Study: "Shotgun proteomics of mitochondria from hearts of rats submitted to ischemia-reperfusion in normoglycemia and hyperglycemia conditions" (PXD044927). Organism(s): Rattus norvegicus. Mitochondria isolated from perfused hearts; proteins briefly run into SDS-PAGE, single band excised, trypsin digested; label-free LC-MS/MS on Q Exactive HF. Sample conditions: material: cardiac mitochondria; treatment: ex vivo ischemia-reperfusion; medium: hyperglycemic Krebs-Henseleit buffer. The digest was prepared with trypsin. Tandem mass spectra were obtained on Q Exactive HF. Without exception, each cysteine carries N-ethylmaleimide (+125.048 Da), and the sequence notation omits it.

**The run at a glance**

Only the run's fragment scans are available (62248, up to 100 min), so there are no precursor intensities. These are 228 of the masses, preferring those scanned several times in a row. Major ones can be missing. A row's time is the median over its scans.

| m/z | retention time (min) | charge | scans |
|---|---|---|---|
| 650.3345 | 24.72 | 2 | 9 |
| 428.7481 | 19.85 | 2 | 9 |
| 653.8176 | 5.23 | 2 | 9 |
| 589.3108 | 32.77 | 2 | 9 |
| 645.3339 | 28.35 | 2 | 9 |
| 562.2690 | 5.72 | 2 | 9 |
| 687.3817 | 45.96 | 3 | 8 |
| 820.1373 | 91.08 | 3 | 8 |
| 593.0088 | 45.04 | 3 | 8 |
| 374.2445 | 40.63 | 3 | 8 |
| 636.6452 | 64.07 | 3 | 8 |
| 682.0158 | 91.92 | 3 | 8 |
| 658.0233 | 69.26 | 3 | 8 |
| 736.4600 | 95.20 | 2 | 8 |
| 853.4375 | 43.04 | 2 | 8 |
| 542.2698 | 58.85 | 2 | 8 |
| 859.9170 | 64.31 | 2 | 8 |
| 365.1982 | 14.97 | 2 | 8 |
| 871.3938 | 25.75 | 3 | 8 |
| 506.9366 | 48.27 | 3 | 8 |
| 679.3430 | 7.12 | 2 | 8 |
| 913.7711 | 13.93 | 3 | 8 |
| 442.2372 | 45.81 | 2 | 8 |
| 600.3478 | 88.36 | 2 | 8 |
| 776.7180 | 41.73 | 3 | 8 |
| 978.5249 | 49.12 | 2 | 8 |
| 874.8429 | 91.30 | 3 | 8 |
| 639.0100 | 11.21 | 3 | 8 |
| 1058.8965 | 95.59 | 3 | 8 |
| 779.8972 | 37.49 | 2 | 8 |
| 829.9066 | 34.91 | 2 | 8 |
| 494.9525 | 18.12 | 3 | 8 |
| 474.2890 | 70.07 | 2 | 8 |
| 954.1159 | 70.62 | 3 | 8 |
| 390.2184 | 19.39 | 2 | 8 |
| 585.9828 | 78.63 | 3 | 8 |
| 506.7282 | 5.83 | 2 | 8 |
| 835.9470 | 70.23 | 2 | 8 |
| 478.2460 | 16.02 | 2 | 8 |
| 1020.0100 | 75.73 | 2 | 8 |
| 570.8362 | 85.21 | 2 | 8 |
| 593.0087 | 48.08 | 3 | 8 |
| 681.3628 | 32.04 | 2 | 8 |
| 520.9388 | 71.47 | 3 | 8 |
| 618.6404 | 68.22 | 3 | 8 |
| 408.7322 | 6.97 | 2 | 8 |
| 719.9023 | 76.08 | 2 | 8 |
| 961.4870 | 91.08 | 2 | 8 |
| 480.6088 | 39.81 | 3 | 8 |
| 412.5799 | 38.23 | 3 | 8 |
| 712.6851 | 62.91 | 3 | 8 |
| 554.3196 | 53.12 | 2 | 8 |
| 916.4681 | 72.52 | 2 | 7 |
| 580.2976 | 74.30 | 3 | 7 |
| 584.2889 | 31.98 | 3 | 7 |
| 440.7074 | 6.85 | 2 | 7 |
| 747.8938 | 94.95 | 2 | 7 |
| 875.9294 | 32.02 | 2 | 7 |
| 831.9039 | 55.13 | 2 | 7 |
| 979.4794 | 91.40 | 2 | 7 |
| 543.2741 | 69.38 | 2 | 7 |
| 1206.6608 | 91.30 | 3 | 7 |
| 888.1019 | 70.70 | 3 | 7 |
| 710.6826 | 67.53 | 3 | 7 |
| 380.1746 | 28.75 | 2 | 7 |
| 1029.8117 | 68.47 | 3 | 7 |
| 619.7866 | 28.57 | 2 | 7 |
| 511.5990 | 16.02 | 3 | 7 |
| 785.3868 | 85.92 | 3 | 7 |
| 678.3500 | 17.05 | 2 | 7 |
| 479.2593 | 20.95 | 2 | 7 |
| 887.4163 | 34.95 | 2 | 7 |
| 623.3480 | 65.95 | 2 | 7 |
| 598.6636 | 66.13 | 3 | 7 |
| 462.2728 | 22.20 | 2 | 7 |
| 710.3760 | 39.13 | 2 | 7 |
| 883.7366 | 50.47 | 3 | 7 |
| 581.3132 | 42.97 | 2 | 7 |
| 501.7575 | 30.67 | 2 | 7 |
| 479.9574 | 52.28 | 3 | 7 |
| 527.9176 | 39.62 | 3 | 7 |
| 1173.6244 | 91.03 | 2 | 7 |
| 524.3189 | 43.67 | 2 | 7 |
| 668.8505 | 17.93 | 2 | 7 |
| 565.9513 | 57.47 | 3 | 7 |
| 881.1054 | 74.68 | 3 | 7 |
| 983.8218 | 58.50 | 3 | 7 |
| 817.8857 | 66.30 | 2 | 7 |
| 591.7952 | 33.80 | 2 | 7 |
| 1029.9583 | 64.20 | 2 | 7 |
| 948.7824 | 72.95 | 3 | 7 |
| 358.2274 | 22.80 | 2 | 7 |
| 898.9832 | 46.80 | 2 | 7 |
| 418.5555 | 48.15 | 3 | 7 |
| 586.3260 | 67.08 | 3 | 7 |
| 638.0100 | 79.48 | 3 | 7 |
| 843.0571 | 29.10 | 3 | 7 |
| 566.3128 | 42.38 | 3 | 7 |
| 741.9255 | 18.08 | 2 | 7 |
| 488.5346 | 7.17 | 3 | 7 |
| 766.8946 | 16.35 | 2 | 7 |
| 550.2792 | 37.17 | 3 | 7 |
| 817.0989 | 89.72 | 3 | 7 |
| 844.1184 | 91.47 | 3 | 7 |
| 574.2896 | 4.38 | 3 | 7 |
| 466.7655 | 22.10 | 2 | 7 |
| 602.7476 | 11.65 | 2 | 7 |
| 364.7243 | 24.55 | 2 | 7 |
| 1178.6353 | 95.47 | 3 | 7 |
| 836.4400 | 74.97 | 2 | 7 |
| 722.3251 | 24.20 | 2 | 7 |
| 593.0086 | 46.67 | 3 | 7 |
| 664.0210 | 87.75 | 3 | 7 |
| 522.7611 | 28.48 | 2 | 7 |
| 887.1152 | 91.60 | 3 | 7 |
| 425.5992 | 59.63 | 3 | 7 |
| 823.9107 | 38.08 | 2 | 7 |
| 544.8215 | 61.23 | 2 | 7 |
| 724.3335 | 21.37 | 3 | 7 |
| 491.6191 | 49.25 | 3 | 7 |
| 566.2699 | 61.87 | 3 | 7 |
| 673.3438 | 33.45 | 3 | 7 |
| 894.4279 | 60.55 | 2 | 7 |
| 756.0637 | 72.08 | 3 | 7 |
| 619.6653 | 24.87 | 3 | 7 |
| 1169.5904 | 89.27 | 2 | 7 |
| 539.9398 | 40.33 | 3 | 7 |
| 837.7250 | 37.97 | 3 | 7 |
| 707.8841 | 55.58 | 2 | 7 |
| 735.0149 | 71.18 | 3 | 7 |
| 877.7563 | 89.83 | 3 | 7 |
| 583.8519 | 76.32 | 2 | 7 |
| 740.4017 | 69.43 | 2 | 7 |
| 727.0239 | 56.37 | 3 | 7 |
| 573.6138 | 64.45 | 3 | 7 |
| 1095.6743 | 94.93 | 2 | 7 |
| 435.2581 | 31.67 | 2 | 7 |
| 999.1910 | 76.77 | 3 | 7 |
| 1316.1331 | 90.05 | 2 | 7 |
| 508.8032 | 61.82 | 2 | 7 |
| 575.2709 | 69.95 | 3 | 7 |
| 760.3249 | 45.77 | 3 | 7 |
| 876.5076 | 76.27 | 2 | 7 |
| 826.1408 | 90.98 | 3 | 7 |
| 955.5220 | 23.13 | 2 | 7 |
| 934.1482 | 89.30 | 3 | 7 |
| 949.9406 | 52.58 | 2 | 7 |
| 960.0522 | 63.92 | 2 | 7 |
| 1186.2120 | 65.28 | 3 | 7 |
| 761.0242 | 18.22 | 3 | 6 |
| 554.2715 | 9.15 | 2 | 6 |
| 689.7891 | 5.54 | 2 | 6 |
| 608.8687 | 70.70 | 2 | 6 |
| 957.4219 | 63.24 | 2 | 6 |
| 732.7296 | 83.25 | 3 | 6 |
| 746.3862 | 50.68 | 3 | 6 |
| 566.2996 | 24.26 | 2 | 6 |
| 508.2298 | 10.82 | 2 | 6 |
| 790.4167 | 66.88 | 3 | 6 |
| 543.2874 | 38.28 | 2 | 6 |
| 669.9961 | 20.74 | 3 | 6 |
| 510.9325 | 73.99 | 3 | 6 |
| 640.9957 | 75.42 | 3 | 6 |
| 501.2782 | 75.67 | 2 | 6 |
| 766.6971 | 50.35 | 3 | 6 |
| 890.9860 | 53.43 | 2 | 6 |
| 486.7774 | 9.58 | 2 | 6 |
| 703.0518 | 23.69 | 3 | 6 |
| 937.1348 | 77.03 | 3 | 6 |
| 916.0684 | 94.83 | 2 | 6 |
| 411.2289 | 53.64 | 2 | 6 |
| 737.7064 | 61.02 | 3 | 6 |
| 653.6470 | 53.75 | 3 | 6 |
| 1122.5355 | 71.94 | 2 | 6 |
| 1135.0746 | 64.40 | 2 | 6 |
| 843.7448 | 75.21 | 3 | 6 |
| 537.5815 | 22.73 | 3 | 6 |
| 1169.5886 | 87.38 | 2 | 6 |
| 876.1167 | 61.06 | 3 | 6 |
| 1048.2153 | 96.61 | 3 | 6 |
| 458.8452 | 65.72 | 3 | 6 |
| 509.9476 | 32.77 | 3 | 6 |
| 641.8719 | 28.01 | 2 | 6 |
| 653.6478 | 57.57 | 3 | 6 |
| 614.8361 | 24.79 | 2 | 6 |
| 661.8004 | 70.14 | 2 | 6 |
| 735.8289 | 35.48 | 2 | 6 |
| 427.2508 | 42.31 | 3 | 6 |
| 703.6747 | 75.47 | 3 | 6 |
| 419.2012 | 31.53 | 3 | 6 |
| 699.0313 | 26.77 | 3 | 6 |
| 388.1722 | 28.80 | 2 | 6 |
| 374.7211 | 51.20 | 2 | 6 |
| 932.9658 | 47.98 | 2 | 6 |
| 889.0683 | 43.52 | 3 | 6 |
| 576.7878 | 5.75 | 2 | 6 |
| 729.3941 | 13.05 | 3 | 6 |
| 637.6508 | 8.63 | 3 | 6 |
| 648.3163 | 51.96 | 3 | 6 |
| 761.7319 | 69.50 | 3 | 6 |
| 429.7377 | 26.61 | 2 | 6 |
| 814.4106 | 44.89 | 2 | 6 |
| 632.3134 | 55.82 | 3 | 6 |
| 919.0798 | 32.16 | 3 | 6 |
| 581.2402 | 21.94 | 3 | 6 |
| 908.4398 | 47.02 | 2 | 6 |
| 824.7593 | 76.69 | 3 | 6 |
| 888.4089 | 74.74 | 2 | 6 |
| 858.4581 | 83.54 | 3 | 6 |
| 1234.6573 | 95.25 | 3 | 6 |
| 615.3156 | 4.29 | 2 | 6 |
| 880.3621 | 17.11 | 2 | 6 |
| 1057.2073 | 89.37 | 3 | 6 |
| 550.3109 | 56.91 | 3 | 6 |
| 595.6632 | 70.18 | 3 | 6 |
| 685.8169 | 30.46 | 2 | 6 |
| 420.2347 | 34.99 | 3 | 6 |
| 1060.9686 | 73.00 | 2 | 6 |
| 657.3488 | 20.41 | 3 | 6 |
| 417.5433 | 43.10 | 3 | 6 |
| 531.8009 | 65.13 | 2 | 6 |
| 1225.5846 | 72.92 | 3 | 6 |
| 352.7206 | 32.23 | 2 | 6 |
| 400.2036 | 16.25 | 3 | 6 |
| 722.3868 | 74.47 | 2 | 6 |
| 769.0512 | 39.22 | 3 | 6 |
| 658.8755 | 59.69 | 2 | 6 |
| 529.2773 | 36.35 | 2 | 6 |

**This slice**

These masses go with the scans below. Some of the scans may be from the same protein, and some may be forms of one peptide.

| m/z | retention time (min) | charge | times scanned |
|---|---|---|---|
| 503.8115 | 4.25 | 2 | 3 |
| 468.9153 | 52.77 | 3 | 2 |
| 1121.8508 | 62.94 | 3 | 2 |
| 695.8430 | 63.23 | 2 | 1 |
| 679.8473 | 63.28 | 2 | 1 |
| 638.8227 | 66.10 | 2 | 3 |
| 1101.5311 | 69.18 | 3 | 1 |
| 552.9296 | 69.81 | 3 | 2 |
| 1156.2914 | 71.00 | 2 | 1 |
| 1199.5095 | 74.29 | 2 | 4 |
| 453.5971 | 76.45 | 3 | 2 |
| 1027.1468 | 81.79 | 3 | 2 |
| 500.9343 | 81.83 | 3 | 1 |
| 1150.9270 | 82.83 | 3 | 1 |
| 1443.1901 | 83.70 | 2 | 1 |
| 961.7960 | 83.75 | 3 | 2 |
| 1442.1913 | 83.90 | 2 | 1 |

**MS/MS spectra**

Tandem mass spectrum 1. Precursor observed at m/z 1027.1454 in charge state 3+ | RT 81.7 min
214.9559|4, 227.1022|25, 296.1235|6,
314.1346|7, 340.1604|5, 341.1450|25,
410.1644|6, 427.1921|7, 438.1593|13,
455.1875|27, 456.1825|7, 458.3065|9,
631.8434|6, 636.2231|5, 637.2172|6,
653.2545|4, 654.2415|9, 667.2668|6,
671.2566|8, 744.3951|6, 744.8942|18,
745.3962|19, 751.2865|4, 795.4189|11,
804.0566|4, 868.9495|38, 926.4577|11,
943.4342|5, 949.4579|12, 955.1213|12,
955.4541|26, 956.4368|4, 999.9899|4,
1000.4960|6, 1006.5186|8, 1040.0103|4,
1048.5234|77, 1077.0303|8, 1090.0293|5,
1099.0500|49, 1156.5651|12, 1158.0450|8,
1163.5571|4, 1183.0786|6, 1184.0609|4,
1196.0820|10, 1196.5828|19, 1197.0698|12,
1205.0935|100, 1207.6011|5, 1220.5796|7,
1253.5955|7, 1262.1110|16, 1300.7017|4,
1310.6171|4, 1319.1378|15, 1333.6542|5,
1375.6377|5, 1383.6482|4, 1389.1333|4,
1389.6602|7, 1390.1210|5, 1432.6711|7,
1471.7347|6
Peak annotations: 227.1022 is int(PE); 296.1235 is b3-H2O; 314.1346 is b3; 341.1450 is int(PEN); 455.1875 is int(PENN); 458.3065 is y4; 631.8434 is y10²⁺; 653.2545 is b6-H2O; 654.2415 is b6-NH3; 667.2668 is int(PENNPD); 671.2566 is b6; 744.8942 is y12²⁺; 745.3962 is y12²⁺ 13C; 751.2865 is b7-NH3; 795.4189 is y13²⁺; 868.9495 is y14²⁺; 926.4577 is y15²⁺; 955.1213 is y24³⁺; 955.4541 is y24³⁺ 13C; 999.9899 is y16²⁺; 1000.4960 is y16²⁺ 13C; 1040.0103 is y17-NH3²⁺; 1048.5234 is y17²⁺; 1090.0293 is y18-H2O²⁺; 1099.0500 is y18²⁺; 1156.5651 is y19²⁺; 1196.0820 is y20-H2O²⁺; 1196.5828 is y20-NH3²⁺; 1205.0935 is y20²⁺; 1253.5955 is y21-NH3²⁺; 1262.1110 is y21²⁺; 1310.6171 is y22-NH3²⁺; 1319.1378 is y22²⁺; 1383.6482 is y23²⁺; 1471.7347 is y12-NH3
Peptide candidates:
- DTPENNPDTPFDFTPENYERIEAIVR | 99%
From: NADH dehydrogenase [ubiquinone] flavoprotein 2, mitochondrial (Ndufv2, P19234)

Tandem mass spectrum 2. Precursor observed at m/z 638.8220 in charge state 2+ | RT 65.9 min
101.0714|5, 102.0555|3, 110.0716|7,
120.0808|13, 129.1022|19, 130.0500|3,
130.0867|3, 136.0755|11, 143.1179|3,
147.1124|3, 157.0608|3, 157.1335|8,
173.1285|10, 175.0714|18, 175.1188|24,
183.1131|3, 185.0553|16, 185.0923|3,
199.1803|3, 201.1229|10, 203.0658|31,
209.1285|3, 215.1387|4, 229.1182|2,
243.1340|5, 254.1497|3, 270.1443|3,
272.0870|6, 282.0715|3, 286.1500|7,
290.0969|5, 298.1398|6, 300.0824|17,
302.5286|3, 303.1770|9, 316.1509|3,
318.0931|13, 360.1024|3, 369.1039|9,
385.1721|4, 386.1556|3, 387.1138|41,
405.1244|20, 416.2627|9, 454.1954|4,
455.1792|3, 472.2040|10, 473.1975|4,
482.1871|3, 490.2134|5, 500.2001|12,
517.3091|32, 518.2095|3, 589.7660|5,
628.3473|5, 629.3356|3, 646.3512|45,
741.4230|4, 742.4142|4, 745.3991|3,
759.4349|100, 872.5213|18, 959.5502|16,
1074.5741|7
Peak annotations: 101.0714 is Imm-Q; 102.0555 is Imm-E; 173.1285 is int(SI-CO); 175.0714 is a2; 175.1188 is y1; 183.1131 is int(SI-H2O); 185.0553 is b2-H2O; 201.1229 is int(SI); 203.0658 is b2; 215.1387 is int(TL); 243.1340 is int(LE); 286.1500 is y2-NH3; 290.0969 is a3; 298.1398 is int(DSI-H2O); 300.0824 is b3-H2O; 303.1770 is y2; 316.1509 is int(DSI); 318.0931 is b3; 387.1138 is b4-H2O; 405.1244 is b4; 416.2627 is y3; 490.2134 is a5; 500.2001 is b5-H2O; 517.3091 is y4; 518.2095 is b5; 646.3512 is y5; 741.4230 is y6-H2O; 742.4142 is y6-NH3; 759.4349 is y6; 872.5213 is y7; 959.5502 is y8; 1074.5741 is y9
Peptide candidates:
- DSDSILETLQR | 99%
From: NADH dehydrogenase [ubiquinone] flavoprotein 2, mitochondrial (Ndufv2, P19234)

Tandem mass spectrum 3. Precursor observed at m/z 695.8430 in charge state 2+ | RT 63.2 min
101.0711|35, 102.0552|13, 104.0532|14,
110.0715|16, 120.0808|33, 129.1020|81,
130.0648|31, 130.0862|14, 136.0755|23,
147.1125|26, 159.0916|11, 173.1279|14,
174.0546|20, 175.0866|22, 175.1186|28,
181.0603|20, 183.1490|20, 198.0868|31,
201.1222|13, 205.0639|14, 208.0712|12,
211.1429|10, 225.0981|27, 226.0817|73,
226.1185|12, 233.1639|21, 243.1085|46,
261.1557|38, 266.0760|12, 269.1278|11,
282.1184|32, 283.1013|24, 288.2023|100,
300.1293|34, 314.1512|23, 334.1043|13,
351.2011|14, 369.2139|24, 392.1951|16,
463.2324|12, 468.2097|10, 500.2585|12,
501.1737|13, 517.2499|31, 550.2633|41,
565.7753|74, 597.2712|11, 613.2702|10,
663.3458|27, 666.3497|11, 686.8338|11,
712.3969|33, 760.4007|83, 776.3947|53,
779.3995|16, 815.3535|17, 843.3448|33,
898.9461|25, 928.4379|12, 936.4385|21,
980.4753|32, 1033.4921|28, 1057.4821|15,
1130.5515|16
Peak annotations: 101.0711 is a1; 104.0532 is Imm-M; 129.1020 is y1-H2O; 130.0862 is y1-NH3; 147.1125 is y1; 159.0916 is Imm-W; 225.0981 is b2-H2O; 226.0817 is b2-NH3; 243.1085 is b2; 261.1557 is y2; 282.1184 is b3-H2O; 283.1013 is b3-NH3; 300.1293 is b3; 369.2139 is int(PISA); 392.1951 is y3; 463.2324 is y4; 501.1737 is b4-NH3; 550.2633 is y5; 613.2702 is b5-H2O; 663.3458 is y6; 686.8338 is precursor-H2O²⁺; 760.4007 is y7
Peptide candidates:
- QNGW[Dioxidation]LPISAMNK | 90%
From: NADH dehydrogenase [ubiquinone] flavoprotein 2, mitochondrial (Ndufv2, P19234)

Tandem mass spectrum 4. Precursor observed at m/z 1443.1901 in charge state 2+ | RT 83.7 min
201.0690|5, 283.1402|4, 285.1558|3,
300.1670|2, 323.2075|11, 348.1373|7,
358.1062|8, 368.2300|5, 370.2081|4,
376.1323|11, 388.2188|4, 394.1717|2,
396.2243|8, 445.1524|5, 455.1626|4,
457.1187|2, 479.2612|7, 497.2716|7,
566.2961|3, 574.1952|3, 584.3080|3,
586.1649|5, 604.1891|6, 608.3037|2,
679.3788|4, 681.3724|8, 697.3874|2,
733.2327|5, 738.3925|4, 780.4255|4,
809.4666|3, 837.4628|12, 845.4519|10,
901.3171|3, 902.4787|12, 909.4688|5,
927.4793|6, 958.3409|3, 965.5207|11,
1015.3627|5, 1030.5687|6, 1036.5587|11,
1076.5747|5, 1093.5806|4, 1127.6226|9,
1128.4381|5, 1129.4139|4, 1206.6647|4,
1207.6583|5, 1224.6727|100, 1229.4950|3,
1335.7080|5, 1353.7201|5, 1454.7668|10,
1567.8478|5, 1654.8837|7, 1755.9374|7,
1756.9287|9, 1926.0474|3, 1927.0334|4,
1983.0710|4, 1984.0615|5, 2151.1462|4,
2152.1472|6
Peak annotations: 283.1402 is int(PAGG); 285.1558 is int(GVQ); 323.2075 is int(PPK); 348.1373 is a2; 358.1062 is int(CE); 370.2081 is y4-H2O; 376.1323 is b2; 388.2188 is y4; 396.2243 is int(PAGGL); 455.1626 is int(CEP); 457.1187 is int(CC); 497.2716 is int(PAGGLT); 586.1649 is int(CCE); 604.1891 is b3; 733.2327 is b4; 845.4519 is y9; 901.3171 is b6; 902.4787 is y10; 958.3409 is b7; 1015.3627 is b8; 1030.5687 is y11; 1127.6226 is y12; 1128.4381 is b9; 1207.6583 is y13-NH3; 1224.6727 is y13; 1229.4950 is b10; 1335.7080 is y14-H2O; 1353.7201 is y14; 1454.7668 is y15; 1567.8478 is y16; 1654.8837 is y17; 1755.9374 is y18; 1756.9287 is y18 13C; 1926.0474 is y20; 1983.0710 is y21; 1984.0615 is y21 13C; 2151.1462 is y23; 2152.1472 is y23 13C
Peptide candidates:
- FCCEPAGGLTSLTEPPKGPGFGVQAGL selected as M+2 | 99%
From: NADH dehydrogenase [ubiquinone] flavoprotein 2, mitochondrial (Ndufv2, P19234)

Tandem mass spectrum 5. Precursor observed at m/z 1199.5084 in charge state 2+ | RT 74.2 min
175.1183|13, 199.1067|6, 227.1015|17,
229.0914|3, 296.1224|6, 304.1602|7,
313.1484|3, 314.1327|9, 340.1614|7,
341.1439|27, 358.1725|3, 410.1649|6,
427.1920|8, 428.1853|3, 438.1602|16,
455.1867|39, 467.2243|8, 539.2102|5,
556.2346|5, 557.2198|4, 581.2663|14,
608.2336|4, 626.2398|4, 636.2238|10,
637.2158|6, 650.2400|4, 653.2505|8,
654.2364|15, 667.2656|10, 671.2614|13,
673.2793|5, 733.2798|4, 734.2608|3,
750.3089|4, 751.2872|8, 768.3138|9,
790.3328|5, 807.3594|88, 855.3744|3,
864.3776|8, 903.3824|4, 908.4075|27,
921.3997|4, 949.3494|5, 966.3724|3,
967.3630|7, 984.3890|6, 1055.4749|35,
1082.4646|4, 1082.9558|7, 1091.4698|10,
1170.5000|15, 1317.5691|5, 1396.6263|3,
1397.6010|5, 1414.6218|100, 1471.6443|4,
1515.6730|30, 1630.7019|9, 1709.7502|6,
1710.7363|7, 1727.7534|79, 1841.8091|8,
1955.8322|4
Relative to scan 1, the neutral mass is about 681.41 Da lighter. The peaks in common include scan 1's b3 and b6. Shifted by that mass, divided by the ion's charge: scan 1's y20²⁺ to 864.3776 (y14²⁺ here), y21²⁺ to 921.3997 (y15²⁺ here).
Peak annotations: 175.1183 is y1; 199.1067 is int(TP); 227.1015 is int(PE); 229.0914 is int(NN); 296.1224 is b3-H2O; 304.1602 is y2; 314.1327 is b3; 341.1439 is int(PEN); 455.1867 is int(PENN); 467.2243 is y3; 539.2102 is b5-H2O; 557.2198 is b5; 581.2663 is y4; 653.2505 is b6-H2O; 654.2364 is b6-NH3; 667.2656 is int(PENNPD); 671.2614 is b6; 673.2793 is int(PDTPFD); 750.3089 is b7-H2O; 751.2872 is b7-NH3; 768.3138 is b7; 790.3328 is y6-NH3; 807.3594 is y6; 855.3744 is y14-H2O²⁺; 864.3776 is y14²⁺; 908.4075 is y7; 921.3997 is y15²⁺; 966.3724 is b9-H2O; 967.3630 is b9-NH3; 984.3890 is b9; 1055.4749 is y8; 1082.4646 is y18-H2O²⁺; 1082.9558 is y18-NH3²⁺; 1091.4698 is y18²⁺; 1170.5000 is y9; 1317.5691 is y10; 1397.6010 is y11-NH3; 1414.6218 is y11; 1515.6730 is y12; 1630.7019 is y13; 1709.7502 is y14-H2O; 1710.7363 is y14-NH3; 1727.7534 is y14; 1841.8091 is y15; 1955.8322 is y16
Peptide candidates:
- DTPENNPDTPFDFTPENYER | 99%
From: NADH dehydrogenase [ubiquinone] flavoprotein 2, mitochondrial (Ndufv2, P19234)

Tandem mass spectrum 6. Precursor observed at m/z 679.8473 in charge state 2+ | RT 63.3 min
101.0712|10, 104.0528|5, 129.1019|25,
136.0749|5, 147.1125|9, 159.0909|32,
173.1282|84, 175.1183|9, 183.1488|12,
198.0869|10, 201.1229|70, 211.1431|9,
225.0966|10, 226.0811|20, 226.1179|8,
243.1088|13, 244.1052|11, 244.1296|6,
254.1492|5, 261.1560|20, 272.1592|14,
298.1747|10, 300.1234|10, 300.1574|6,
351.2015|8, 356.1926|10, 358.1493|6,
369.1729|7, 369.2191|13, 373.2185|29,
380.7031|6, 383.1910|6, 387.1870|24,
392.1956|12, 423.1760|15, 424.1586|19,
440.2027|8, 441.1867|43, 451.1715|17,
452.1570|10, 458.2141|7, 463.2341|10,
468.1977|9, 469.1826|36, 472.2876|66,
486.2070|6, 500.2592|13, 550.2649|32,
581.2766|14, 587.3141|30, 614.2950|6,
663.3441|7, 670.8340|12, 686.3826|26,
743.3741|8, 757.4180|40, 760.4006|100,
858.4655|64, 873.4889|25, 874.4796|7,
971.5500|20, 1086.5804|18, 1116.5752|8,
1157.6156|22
Relative to scan 3, this peptide measures about 31.99 Da lighter. Shared peaks include scan 3's b2, y1, y2, y3, y4, y5, y6 and y7.
Peak annotations: 101.0712 is a1; 104.0528 is Imm-M; 129.1019 is y1-H2O; 147.1125 is y1; 159.0909 is Imm-W; 225.0966 is b2-H2O; 226.0811 is b2-NH3; 243.1088 is b2; 244.1296 is y2-NH3; 261.1560 is y2; 298.1747 is int(PIS); 358.1493 is int(NGW); 380.7031 is y7²⁺; 392.1956 is y3; 458.2141 is a4; 463.2341 is y4; 468.1977 is b4-H2O; 469.1826 is b4-NH3; 486.2070 is b4; 550.2649 is y5; 581.2766 is b5-H2O; 614.2950 is int(PISAMN); 663.3441 is y6; 670.8340 is precursor-H2O²⁺; 743.3741 is y7-NH3; 760.4006 is y7; 873.4889 is y8; 1116.5752 is y10
Peptide candidates:
- QNGWLPISAMNK | 99%
From: NADH dehydrogenase [ubiquinone] flavoprotein 2, mitochondrial (Ndufv2, P19234)
Looks chimeric with: SLADLTAVDVPTR/2 at m/z 679.37, with 175.1183 is y1; 201.1229 is b2; 272.1592 is b3; 373.2185 is y3; 387.1870 is b4; 472.2876 is y4; 587.3141 is y5; 686.3826 is y6; 757.4180 is y7; 858.4655 is y8; 971.5500 is y9; 1086.5804 is y10; 1157.6156 is y11

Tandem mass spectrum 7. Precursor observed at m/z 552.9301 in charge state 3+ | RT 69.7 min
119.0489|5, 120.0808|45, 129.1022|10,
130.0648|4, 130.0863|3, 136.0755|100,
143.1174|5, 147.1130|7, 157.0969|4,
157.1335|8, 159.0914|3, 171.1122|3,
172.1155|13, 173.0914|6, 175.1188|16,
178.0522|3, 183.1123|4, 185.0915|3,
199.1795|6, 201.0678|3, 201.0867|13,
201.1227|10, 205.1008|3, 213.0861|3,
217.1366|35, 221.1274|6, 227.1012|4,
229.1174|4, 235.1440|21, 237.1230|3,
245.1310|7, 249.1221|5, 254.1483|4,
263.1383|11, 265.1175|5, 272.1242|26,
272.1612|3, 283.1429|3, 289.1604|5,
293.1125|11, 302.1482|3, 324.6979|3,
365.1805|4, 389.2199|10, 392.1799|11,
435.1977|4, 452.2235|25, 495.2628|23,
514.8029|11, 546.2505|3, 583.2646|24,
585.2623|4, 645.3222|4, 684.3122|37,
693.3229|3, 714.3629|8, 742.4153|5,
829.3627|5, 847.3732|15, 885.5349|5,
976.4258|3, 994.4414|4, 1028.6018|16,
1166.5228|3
Peak annotations: 120.0808 is Imm-F; 136.0755 is Imm-Y; 143.1174 is int(VA-CO); 171.1122 is int(VA); 173.0914 is int(AT); 175.1188 is y1; 201.1227 is int(EV-CO); 221.1274 is int(TF-CO); 229.1174 is int(EV); 235.1440 is a2; 237.1230 is int(YT-CO); 245.1310 is b2-H2O; 249.1221 is int(TF); 254.1483 is int(VAT-H2O); 263.1383 is b2; 265.1175 is int(YT); 272.1612 is int(VAT); 289.1604 is y2; 293.1125 is int(YE); 392.1799 is b3; 435.1977 is y3-NH3; 452.2235 is y3; 583.2646 is y4; 645.3222 is b6-H2O; 684.3122 is y5; 829.3627 is y6-H2O; 847.3732 is y6; 976.4258 is y7-H2O; 994.4414 is y7; 1166.5228 is y9
Peptide candidates:
- VYEVATFYTMYNR | 99%
From: NADH dehydrogenase [ubiquinone] flavoprotein 2, mitochondrial (Ndufv2, P19234)

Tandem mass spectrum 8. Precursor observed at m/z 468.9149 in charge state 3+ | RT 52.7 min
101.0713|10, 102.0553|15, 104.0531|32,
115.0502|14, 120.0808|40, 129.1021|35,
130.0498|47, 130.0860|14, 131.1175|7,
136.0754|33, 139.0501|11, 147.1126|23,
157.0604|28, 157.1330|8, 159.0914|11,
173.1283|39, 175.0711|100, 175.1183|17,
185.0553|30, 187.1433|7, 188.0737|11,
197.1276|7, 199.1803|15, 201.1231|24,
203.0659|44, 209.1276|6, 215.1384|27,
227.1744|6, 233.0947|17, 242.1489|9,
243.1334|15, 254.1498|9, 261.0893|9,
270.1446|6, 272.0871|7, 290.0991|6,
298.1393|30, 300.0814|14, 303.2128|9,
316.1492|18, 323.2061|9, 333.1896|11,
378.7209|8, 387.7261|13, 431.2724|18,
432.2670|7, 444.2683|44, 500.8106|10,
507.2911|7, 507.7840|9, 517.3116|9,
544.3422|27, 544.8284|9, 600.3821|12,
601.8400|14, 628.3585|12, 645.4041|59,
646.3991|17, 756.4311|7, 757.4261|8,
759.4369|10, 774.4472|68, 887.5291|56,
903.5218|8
Against scan 2, the neutral mass is about 128.09 Da heavier. The peaks in common include that scan's b2. Moved by the same mass: scan 2's y1 to 303.2128 (y2 here), y2 to 431.2724 (y3 here), y4 to 645.4041 (y5 here), y5 to 774.4472 (y6 here), y6 to 887.5291 (y7 here).
Peak annotations: 101.0713 is Imm-Q; 102.0553 is Imm-E; 129.1021 is y1-H2O; 130.0860 is y1-NH3; 147.1126 is y1; 173.1283 is int(SI-CO); 175.0711 is a2; 185.0553 is b2-H2O; 187.1433 is int(TL-CO); 197.1276 is int(TL-H2O); 199.1803 is int(IL-CO); 201.1231 is int(SI); 203.0659 is b2; 215.1384 is int(TL); 227.1744 is int(IL); 242.1489 is int(LQ); 243.1334 is int(LE); 290.0991 is a3; 298.1393 is int(DSI-H2O); 300.0814 is b3-H2O; 303.2128 is y2; 316.1492 is int(DSI); 323.2061 is y5²⁺; 378.7209 is y6-H2O²⁺; 387.7261 is y6²⁺; 431.2724 is y3; 444.2683 is y7²⁺; 500.8106 is y8²⁺; 601.8400 is y10²⁺; 645.4041 is y5; 756.4311 is y6-H2O; 757.4261 is y6-NH3; 774.4472 is y6; 887.5291 is y7
Peptide candidates:
- DSDSILETLQRK | 99%
From: NADH dehydrogenase [ubiquinone] flavoprotein 2, mitochondrial (Ndufv2, P19234)

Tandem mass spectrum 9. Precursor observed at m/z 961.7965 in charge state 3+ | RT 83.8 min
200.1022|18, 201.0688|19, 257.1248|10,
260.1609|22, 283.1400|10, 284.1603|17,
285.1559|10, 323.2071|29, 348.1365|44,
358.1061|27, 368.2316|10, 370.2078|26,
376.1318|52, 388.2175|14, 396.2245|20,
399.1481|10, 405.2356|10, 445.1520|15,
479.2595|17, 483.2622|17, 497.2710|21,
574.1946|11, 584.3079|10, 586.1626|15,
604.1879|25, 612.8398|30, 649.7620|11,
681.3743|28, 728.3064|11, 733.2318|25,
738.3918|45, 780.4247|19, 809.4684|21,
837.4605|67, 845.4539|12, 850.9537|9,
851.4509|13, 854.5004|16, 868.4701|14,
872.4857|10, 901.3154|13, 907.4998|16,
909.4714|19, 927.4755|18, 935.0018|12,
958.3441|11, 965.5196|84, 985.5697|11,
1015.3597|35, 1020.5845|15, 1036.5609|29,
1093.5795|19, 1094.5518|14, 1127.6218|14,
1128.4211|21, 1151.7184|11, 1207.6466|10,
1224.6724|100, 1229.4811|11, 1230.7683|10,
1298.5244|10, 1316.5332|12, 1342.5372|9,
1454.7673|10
Peak annotations: 257.1248 is int(QAG); 260.1609 is y3; 283.1400 is int(PAGG); 285.1559 is int(GVQ); 323.2071 is int(PPK); 348.1365 is a2; 370.2078 is y4-H2O; 376.1318 is b2; 388.2175 is y4; 396.2245 is int(PAGGL); 497.2710 is int(PAGGLT); 586.1626 is int(CCE); 604.1879 is b3; 612.8398 is y13²⁺; 733.2318 is b4; 845.4539 is y9; 901.3154 is b6; 935.0018 is y19²⁺; 958.3441 is b7; 1015.3597 is b8; 1127.6218 is y12; 1207.6466 is y13-NH3; 1224.6724 is y13; 1229.4811 is b10; 1298.5244 is b11-H2O; 1316.5332 is b11; 1454.7673 is y15
Peptide candidates:
- FCCEPAGGLTSLTEPPKGPGFGVQAGL | 99%
From: NADH dehydrogenase [ubiquinone] flavoprotein 2, mitochondrial (Ndufv2, P19234)

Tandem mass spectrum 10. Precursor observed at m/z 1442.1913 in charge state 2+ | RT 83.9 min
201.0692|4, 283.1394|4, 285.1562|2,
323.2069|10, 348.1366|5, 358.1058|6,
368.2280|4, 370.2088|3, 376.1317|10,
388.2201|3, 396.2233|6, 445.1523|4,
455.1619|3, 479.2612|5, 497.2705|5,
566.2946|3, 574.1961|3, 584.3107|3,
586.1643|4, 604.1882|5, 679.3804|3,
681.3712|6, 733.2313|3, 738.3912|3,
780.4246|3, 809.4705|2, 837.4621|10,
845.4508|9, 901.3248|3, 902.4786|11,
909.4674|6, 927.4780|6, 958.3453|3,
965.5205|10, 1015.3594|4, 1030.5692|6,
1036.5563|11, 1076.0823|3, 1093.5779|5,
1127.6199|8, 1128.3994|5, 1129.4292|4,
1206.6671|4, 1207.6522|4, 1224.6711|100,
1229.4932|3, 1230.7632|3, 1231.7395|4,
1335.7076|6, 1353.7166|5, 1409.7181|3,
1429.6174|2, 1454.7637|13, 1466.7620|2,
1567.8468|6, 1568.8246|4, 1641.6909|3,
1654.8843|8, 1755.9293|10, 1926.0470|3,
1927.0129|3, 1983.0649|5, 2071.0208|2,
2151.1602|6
Same neutral mass as scan 9, in a different charge state and at about the same time. Shared peaks include scan 9's b7, b8, b10, y4, y9, y12, y13 and y15.
Peak annotations: 283.1394 is int(PAGG); 285.1562 is int(GVQ); 323.2069 is int(PPK); 348.1366 is a2; 358.1058 is int(CE); 370.2088 is y4-H2O; 376.1317 is b2; 388.2201 is y4; 396.2233 is int(PAGGL); 455.1619 is int(CEP); 497.2705 is int(PAGGLT); 586.1643 is int(CCE); 604.1882 is b3; 733.2313 is b4; 845.4508 is y9; 901.3248 is b6; 902.4786 is y10; 958.3453 is b7; 1015.3594 is b8; 1030.5692 is y11; 1076.0823 is y23²⁺; 1127.6199 is y12; 1207.6522 is y13-NH3; 1224.6711 is y13; 1229.4932 is b10; 1335.7076 is y14-H2O; 1353.7166 is y14; 1429.6174 is b12; 1454.7637 is y15; 1567.8468 is y16; 1641.6909 is b14-H2O; 1654.8843 is y17; 1755.9293 is y18; 1926.0470 is y20; 1983.0649 is y21; 2151.1602 is y23
Peptide candidates:
- FCCEPAGGLTSLTEPPKGPGFGVQAGL | 99%
From: NADH dehydrogenase [ubiquinone] flavoprotein 2, mitochondrial (Ndufv2, P19234)

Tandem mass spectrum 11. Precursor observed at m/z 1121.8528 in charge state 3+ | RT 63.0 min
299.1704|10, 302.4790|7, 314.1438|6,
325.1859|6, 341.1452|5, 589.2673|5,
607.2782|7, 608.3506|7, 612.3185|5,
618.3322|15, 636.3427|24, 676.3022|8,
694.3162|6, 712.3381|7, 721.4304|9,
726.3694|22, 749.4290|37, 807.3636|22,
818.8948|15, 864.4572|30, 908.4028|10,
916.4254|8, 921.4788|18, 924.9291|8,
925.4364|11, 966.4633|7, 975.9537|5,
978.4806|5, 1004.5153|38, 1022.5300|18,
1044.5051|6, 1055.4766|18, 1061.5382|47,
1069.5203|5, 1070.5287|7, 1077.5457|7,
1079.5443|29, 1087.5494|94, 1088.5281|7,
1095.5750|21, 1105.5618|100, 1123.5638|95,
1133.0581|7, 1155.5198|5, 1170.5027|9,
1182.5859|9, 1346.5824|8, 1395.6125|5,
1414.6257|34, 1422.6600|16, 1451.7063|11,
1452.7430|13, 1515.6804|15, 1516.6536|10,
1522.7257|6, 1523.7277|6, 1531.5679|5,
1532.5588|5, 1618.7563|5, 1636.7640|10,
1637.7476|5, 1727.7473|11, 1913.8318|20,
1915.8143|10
Compared with scan 5, the neutral mass is about 965.53 Da heavier. The peaks in common include that scan's y6, y7, y8, y9, y11, y12 and y14. Shifted by that mass: that scan's b5 to 1522.7257 (b15 here), b6 to 1636.7640 (b16 here).
Peak annotations: 314.1438 is b5; 807.3636 is y6; 818.8948 is b16²⁺; 908.4028 is y7; 916.4254 is b18-NH3²⁺; 924.9291 is b18²⁺; 925.4364 is b18²⁺ 13C; 966.4633 is b19-H2O²⁺; 1055.4766 is y8; 1088.5281 is b21-H2O²⁺; 1170.5027 is y9; 1182.5859 is b12; 1395.6125 is y23²⁺; 1414.6257 is y11; 1515.6804 is y12; 1522.7257 is b15; 1523.7277 is b15 13C; 1618.7563 is b16-H2O; 1636.7640 is b16; 1727.7473 is y14
Peptide candidates:
- GAGGALFVHRDTPENNPDTPFDFTPENYER | 90%
From: NADH dehydrogenase [ubiquinone] flavoprotein 2, mitochondrial (Ndufv2, P19234)

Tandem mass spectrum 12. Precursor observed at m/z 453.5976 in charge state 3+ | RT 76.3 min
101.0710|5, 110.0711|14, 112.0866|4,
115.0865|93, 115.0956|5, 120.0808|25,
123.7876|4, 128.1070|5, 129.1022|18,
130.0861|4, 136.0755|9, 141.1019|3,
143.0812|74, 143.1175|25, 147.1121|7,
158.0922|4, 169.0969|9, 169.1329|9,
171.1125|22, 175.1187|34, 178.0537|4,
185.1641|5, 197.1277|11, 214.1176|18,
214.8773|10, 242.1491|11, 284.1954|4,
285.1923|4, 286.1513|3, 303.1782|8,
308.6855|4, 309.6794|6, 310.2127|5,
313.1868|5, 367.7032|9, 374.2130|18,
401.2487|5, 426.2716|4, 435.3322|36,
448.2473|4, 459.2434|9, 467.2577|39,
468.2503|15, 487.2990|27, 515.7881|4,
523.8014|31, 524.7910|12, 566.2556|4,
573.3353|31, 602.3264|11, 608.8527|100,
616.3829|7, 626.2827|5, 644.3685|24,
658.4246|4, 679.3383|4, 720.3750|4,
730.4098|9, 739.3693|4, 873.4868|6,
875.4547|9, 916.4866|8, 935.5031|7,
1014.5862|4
Peak annotations: 101.0710 is Imm-Q; 112.0866 is Imm-R-NH3; 115.0865 is a2; 143.0812 is b2; 143.1175 is int(AV-CO); 158.0922 is y1-NH3; 169.1329 is int(PV-CO); 171.1125 is int(AV); 175.1187 is y1; 197.1277 is int(PV); 214.1176 is b3; 242.1491 is int(AAV); 284.1954 is int(AVL); 285.1923 is a4; 286.1513 is y2-NH3; 303.1782 is y2; 310.2127 is int(VLP); 313.1868 is b4; 374.2130 is y3; 426.2716 is b5; 467.2577 is y8²⁺; 487.2990 is y4; 523.8014 is y9²⁺; 573.3353 is y10²⁺; 608.8527 is y11²⁺; 644.3685 is y12²⁺; 720.3750 is y6-NH3; 916.4866 is y8-NH3
Peptide candidates:
- AAAVLPVLDLAQR plus a sodium ion in place of a proton (+21.982 Da), site not determined | 90%
From: NADH dehydrogenase [ubiquinone] flavoprotein 2, mitochondrial (Ndufv2, P19234)

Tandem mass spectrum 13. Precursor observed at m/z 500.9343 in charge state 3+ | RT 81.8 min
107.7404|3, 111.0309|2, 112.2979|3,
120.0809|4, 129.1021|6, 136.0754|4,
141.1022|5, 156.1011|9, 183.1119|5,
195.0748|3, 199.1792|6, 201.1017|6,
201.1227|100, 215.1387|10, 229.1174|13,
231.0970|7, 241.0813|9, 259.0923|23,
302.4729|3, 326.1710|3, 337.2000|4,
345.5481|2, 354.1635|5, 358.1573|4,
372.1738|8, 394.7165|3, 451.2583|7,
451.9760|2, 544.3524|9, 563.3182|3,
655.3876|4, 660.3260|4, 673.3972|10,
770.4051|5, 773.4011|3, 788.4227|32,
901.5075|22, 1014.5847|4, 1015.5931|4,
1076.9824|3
Peak annotations: 129.1021 is y1-H2O; 201.1227 is a2; 229.1174 is b2; 231.0970 is int(EE-CO); 241.0813 is int(EE-H2O); 259.0923 is int(EE); 337.2000 is y6²⁺; 354.1635 is int(IEE-H2O); 358.1573 is b3; 372.1738 is int(IEE); 394.7165 is y7²⁺; 451.2583 is y8²⁺; 544.3524 is y5; 563.3182 is y10-H2O²⁺; 655.3876 is y6-H2O; 673.3972 is y6; 770.4051 is y7-H2O; 788.4227 is y7; 901.5075 is y8; 1014.5847 is y9; 1015.5931 is y9 13C
Peptide candidates:
- DIEEIIDELRAGK | 99%
From: NADH dehydrogenase [ubiquinone] flavoprotein 2, mitochondrial (Ndufv2, P19234)

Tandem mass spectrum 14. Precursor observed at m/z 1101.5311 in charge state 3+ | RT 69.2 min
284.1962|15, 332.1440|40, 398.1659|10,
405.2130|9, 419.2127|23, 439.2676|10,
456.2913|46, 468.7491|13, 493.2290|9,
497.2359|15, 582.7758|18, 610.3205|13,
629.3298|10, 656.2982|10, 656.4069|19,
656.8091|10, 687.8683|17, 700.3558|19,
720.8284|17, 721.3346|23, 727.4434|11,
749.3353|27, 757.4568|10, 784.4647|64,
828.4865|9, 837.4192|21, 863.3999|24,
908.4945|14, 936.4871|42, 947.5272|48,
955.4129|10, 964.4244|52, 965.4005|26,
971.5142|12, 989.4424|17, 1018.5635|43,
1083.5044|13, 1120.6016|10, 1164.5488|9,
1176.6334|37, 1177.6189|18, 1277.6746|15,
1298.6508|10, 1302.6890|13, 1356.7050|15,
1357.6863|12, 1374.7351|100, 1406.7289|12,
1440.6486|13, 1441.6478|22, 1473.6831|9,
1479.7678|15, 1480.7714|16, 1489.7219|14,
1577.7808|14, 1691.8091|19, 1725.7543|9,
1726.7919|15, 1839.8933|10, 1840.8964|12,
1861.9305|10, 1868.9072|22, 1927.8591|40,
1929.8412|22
Peak annotations: 419.2127 is b7²⁺; 439.2676 is y4-NH3; 456.2913 is y4; 468.7491 is b8²⁺; 582.7758 is b9²⁺; 629.3298 is b5; 656.4069 is y6; 687.8683 is y14²⁺; 700.3558 is b6; 720.8284 is b11²⁺; 721.3346 is b11²⁺ 13C; 727.4434 is y7; 749.3353 is b12²⁺; 784.4647 is y8; 837.4192 is b7; 863.3999 is b14²⁺; 908.4945 is a8; 936.4871 is b8; 947.5272 is y9; 955.4129 is b16-H2O²⁺; 964.4244 is b16²⁺; 1018.5635 is y10; 1164.5488 is b9; 1176.6334 is y12; 1277.6746 is y13; 1356.7050 is y14-H2O; 1374.7351 is y14; 1440.6486 is b11; 1441.6478 is b11 13C; 1691.8091 is y17; 1861.9305 is y19; 1927.8591 is b16
Peptide candidates:
- LRETEAHVCFEGLDSDPTGTAYGASIPLAR selected as M+1 | 99%
From: Sulfite oxidase, mitochondrial (Suox, Q07116)

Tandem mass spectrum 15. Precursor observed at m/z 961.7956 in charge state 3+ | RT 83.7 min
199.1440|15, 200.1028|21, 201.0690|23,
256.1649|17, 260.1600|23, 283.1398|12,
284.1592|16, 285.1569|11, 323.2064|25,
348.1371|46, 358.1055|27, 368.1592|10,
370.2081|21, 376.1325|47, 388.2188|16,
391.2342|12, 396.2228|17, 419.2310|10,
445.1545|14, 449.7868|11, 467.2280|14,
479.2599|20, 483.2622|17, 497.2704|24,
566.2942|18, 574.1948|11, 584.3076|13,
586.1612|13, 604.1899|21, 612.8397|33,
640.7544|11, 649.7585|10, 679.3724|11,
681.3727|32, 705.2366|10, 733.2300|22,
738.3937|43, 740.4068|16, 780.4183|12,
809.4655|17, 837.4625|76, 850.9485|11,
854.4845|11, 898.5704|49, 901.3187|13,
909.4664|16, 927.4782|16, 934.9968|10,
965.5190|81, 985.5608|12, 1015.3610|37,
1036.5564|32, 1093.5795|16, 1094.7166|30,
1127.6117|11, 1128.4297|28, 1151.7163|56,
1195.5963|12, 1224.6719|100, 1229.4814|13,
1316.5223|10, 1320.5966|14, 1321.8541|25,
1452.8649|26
The same precursor as scan 9 and at about the same time. Recurring here: that scan's b10, b11, y3, y4, y12, y13, y13²⁺ and y19²⁺.
Peak annotations: 260.1600 is y3; 283.1398 is int(PAGG); 285.1569 is int(GVQ); 323.2064 is int(PPK); 348.1371 is a2; 370.2081 is y4-H2O; 376.1325 is b2; 388.2188 is y4; 396.2228 is int(PAGGL); 497.2704 is int(PAGGLT); 586.1612 is int(CCE); 604.1899 is b3; 612.8397 is y13²⁺; 705.2366 is a4; 733.2300 is b4; 901.3187 is b6; 934.9968 is y19²⁺; 1015.3610 is b8; 1127.6117 is y12; 1128.4297 is b9; 1224.6719 is y13; 1229.4814 is b10; 1316.5223 is b11
Peptide candidates:
- FCCEPAGGLTSLTEPPKGPGFGVQAGL | 90%
From: NADH dehydrogenase [ubiquinone] flavoprotein 2, mitochondrial (Ndufv2, P19234)
Looks chimeric with: VVGYFVSGCDPAIMGIGPVPAITGALKK/3 at m/z 962.52, with 199.1440 is b2; 256.1649 is b3; 419.2310 is b4; 566.2942 is b5; 898.5704 is y9; 1151.7163 is y12; 1320.5966 is b12; 1452.8649 is y15

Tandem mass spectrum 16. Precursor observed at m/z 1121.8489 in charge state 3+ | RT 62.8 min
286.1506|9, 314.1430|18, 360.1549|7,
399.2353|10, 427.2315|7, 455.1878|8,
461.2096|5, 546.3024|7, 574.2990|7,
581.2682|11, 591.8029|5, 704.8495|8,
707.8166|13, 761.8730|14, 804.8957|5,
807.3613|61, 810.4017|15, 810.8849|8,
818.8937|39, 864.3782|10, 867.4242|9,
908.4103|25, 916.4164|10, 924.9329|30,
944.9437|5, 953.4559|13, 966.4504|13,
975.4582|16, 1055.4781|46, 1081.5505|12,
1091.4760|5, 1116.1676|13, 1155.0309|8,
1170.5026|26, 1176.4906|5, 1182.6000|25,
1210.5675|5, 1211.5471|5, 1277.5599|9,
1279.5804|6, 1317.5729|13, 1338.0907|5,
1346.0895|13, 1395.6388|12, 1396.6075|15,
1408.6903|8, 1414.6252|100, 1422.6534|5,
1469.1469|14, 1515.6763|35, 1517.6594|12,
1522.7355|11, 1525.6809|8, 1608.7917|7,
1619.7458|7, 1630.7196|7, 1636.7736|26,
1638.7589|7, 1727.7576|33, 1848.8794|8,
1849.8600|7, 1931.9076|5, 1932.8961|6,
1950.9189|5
Same precursor as scan 11 and at about the same time. Shared peaks include scan 11's b18²⁺, y6, y7, y8, y9, y11, y12 and y14.
Peak annotations: 286.1506 is y2-H2O; 314.1430 is b5; 360.1549 is int(PFD); 399.2353 is a6; 427.2315 is b6; 455.1878 is int(PENN); 546.3024 is a7; 574.2990 is b7; 581.2682 is y4; 591.8029 is b12²⁺; 704.8495 is b14²⁺; 707.8166 is y11²⁺; 761.8730 is b15²⁺; 807.3613 is y6; 818.8937 is b16²⁺; 864.3782 is y14²⁺; 867.4242 is b17²⁺; 908.4103 is y7; 916.4164 is b18-NH3²⁺; 924.9329 is b18²⁺; 966.4504 is b19-H2O²⁺; 975.4582 is b19²⁺; 1055.4781 is y8; 1081.5505 is b11; 1091.4760 is y18²⁺; 1116.1676 is precursor-NH3³⁺; 1155.0309 is b22²⁺; 1170.5026 is y9; 1182.6000 is b12; 1277.5599 is y21²⁺; 1317.5729 is y10; 1346.0895 is y22²⁺; 1396.6075 is y11-H2O; 1408.6903 is b14; 1414.6252 is y11; 1469.1469 is y24²⁺; 1515.6763 is y12; 1522.7355 is b15; 1525.6809 is y25²⁺; 1608.7917 is a16; 1619.7458 is b16-NH3; 1630.7196 is y13; 1636.7736 is b16; 1727.7576 is y14; 1848.8794 is b18; 1931.9076 is b19-H2O; 1932.8961 is b19-NH3
Peptide candidates:
- GAGGALFVHRDTPENNPDTPFDFTPENYER | 99%
From: NADH dehydrogenase [ubiquinone] flavoprotein 2, mitochondrial (Ndufv2, P19234)

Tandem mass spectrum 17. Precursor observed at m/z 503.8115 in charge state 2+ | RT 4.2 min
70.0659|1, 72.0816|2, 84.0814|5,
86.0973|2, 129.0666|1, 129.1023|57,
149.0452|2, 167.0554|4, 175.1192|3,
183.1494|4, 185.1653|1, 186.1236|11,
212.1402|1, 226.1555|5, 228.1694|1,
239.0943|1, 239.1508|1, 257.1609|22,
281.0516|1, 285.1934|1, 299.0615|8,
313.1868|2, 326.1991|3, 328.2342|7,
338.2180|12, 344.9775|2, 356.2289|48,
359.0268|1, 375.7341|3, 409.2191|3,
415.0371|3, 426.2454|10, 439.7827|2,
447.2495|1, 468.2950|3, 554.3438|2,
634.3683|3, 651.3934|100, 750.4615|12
Peak annotations: 70.0659 is Imm-P; 72.0816 is Imm-V; 84.0814 is Imm-K-NH3; 129.0666 is b2; 175.1192 is y1; 186.1236 is int(GK); 226.1555 is int(PK); 228.1694 is int(KV); 239.1508 is b3-H2O; 257.1609 is b3; 285.1934 is int(GKV); 326.1991 is y6²⁺; 328.2342 is a4; 338.2180 is b4-H2O; 356.2289 is b4; 375.7341 is y7²⁺; 409.2191 is y4-NH3; 426.2454 is y4; 439.7827 is y8²⁺; 468.2950 is y9²⁺; 554.3438 is y5; 634.3683 is y6-NH3; 651.3934 is y6; 750.4615 is y7
Peptide candidates:
- AGKVPKPGPR | 99%
From: NADH dehydrogenase [ubiquinone] flavoprotein 2, mitochondrial (Ndufv2, P19234)

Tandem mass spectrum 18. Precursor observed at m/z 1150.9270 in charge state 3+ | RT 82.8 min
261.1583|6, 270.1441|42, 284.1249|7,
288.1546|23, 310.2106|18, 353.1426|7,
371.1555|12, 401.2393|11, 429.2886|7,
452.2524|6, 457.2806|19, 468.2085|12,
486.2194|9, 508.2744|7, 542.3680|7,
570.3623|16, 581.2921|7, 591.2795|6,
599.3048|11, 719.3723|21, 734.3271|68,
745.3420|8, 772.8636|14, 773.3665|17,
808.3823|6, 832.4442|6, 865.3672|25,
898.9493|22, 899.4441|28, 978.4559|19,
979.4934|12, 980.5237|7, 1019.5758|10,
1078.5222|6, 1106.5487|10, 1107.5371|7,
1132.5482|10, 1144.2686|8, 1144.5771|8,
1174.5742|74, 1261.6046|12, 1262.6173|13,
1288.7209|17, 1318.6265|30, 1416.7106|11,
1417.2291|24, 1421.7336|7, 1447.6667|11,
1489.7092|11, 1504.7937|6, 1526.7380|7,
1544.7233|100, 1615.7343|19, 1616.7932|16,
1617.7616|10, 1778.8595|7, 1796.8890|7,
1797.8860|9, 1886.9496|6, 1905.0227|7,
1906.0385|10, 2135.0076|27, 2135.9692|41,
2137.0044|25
Peak annotations: 261.1583 is int(LF); 270.1441 is b3-H2O; 284.1249 is int(PEG); 288.1546 is b3; 310.2106 is int(PVL); 371.1555 is int(PEGS); 401.2393 is b4; 457.2806 is int(PVLF); 468.2085 is int(PEGSP); 570.3623 is int(PVLFL); 591.2795 is int(PSTAYA); 599.3048 is b6-H2O; 734.3271 is y5; 772.8636 is y13²⁺; 773.3665 is y13²⁺ 13C; 808.3823 is y14²⁺; 865.3672 is y6; 978.4559 is y7; 1144.5771 is precursor-NH3³⁺; 1174.5742 is y9; 1261.6046 is y10; 1262.6173 is y10 13C; 1318.6265 is y11; 1416.7106 is y25²⁺; 1447.6667 is y12; 1544.7233 is y13; 1905.0227 is b18; 1906.0385 is b18 13C; 2135.0076 is y19
Peptide candidates:
- STVLSEPVLFLKPSTAYAPEGSPVLMPAYCR selected as M+2 | 90%
From: Oxaloacetate tautomerase FAHD1, mitochondrial (Fahd1, Q6AYQ8)

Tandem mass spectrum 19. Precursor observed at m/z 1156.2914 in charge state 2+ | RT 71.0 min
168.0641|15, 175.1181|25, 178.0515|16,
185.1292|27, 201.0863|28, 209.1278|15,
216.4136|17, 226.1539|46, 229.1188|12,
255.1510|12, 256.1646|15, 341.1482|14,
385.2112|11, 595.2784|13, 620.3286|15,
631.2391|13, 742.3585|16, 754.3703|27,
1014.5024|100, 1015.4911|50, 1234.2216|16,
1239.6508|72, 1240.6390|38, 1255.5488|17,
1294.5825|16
Peak annotations: no assignments
Peptide candidates: not identified

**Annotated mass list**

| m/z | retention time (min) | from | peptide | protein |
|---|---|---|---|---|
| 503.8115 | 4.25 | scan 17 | AGKVPKPGPR | Ndufv2 |
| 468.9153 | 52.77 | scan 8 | DSDSILETLQRK | Ndufv2 |
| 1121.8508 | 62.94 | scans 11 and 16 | GAGGALFVHRDTPENNPDTPFDFTPENYER | Ndufv2 |
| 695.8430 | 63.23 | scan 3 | QNGW[Dioxidation]LPISAMNK | Ndufv2 |
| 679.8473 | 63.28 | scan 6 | QNGWLPISAMNK | Ndufv2 |
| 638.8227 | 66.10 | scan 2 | DSDSILETLQR | Ndufv2 |
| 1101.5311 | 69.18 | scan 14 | LRETEAHVCFEGLDSDPTGTAYGASIPLAR selected as M+1 | Suox |
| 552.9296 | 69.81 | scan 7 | VYEVATFYTMYNR | Ndufv2 |
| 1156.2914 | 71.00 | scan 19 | unlabelled | - |
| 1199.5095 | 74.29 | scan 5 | DTPENNPDTPFDFTPENYER | Ndufv2 |
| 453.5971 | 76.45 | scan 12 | AAAVLPVLDLAQR with a sodium ion in place of a proton (+21.982 Da); the site is not settled | Ndufv2 |
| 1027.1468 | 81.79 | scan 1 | DTPENNPDTPFDFTPENYERIEAIVR | Ndufv2 |
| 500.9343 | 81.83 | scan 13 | DIEEIIDELRAGK | Ndufv2 |
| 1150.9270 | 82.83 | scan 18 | STVLSEPVLFLKPSTAYAPEGSPVLMPAYCR selected as M+2 | Fahd1 |
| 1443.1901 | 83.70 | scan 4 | FCCEPAGGLTSLTEPPKGPGFGVQAGL selected as M+2 | Ndufv2 |
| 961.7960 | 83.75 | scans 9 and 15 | FCCEPAGGLTSLTEPPKGPGFGVQAGL | Ndufv2 |
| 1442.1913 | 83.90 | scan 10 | FCCEPAGGLTSLTEPPKGPGFGVQAGL | Ndufv2 |

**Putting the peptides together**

- Scans 1, 2, 3, 4, 5, 6, 7, 8, 9, 10, 11, 12, 13, 15, 16 and 17: 11 peptides of NADH dehydrogenase [ubiquinone] flavoprotein 2, mitochondrial (Ndufv2, P19234). These scans cover residues 32-67, 75-99, 111-123, 143-154, 199-218 and 222-248 of its 248 residues.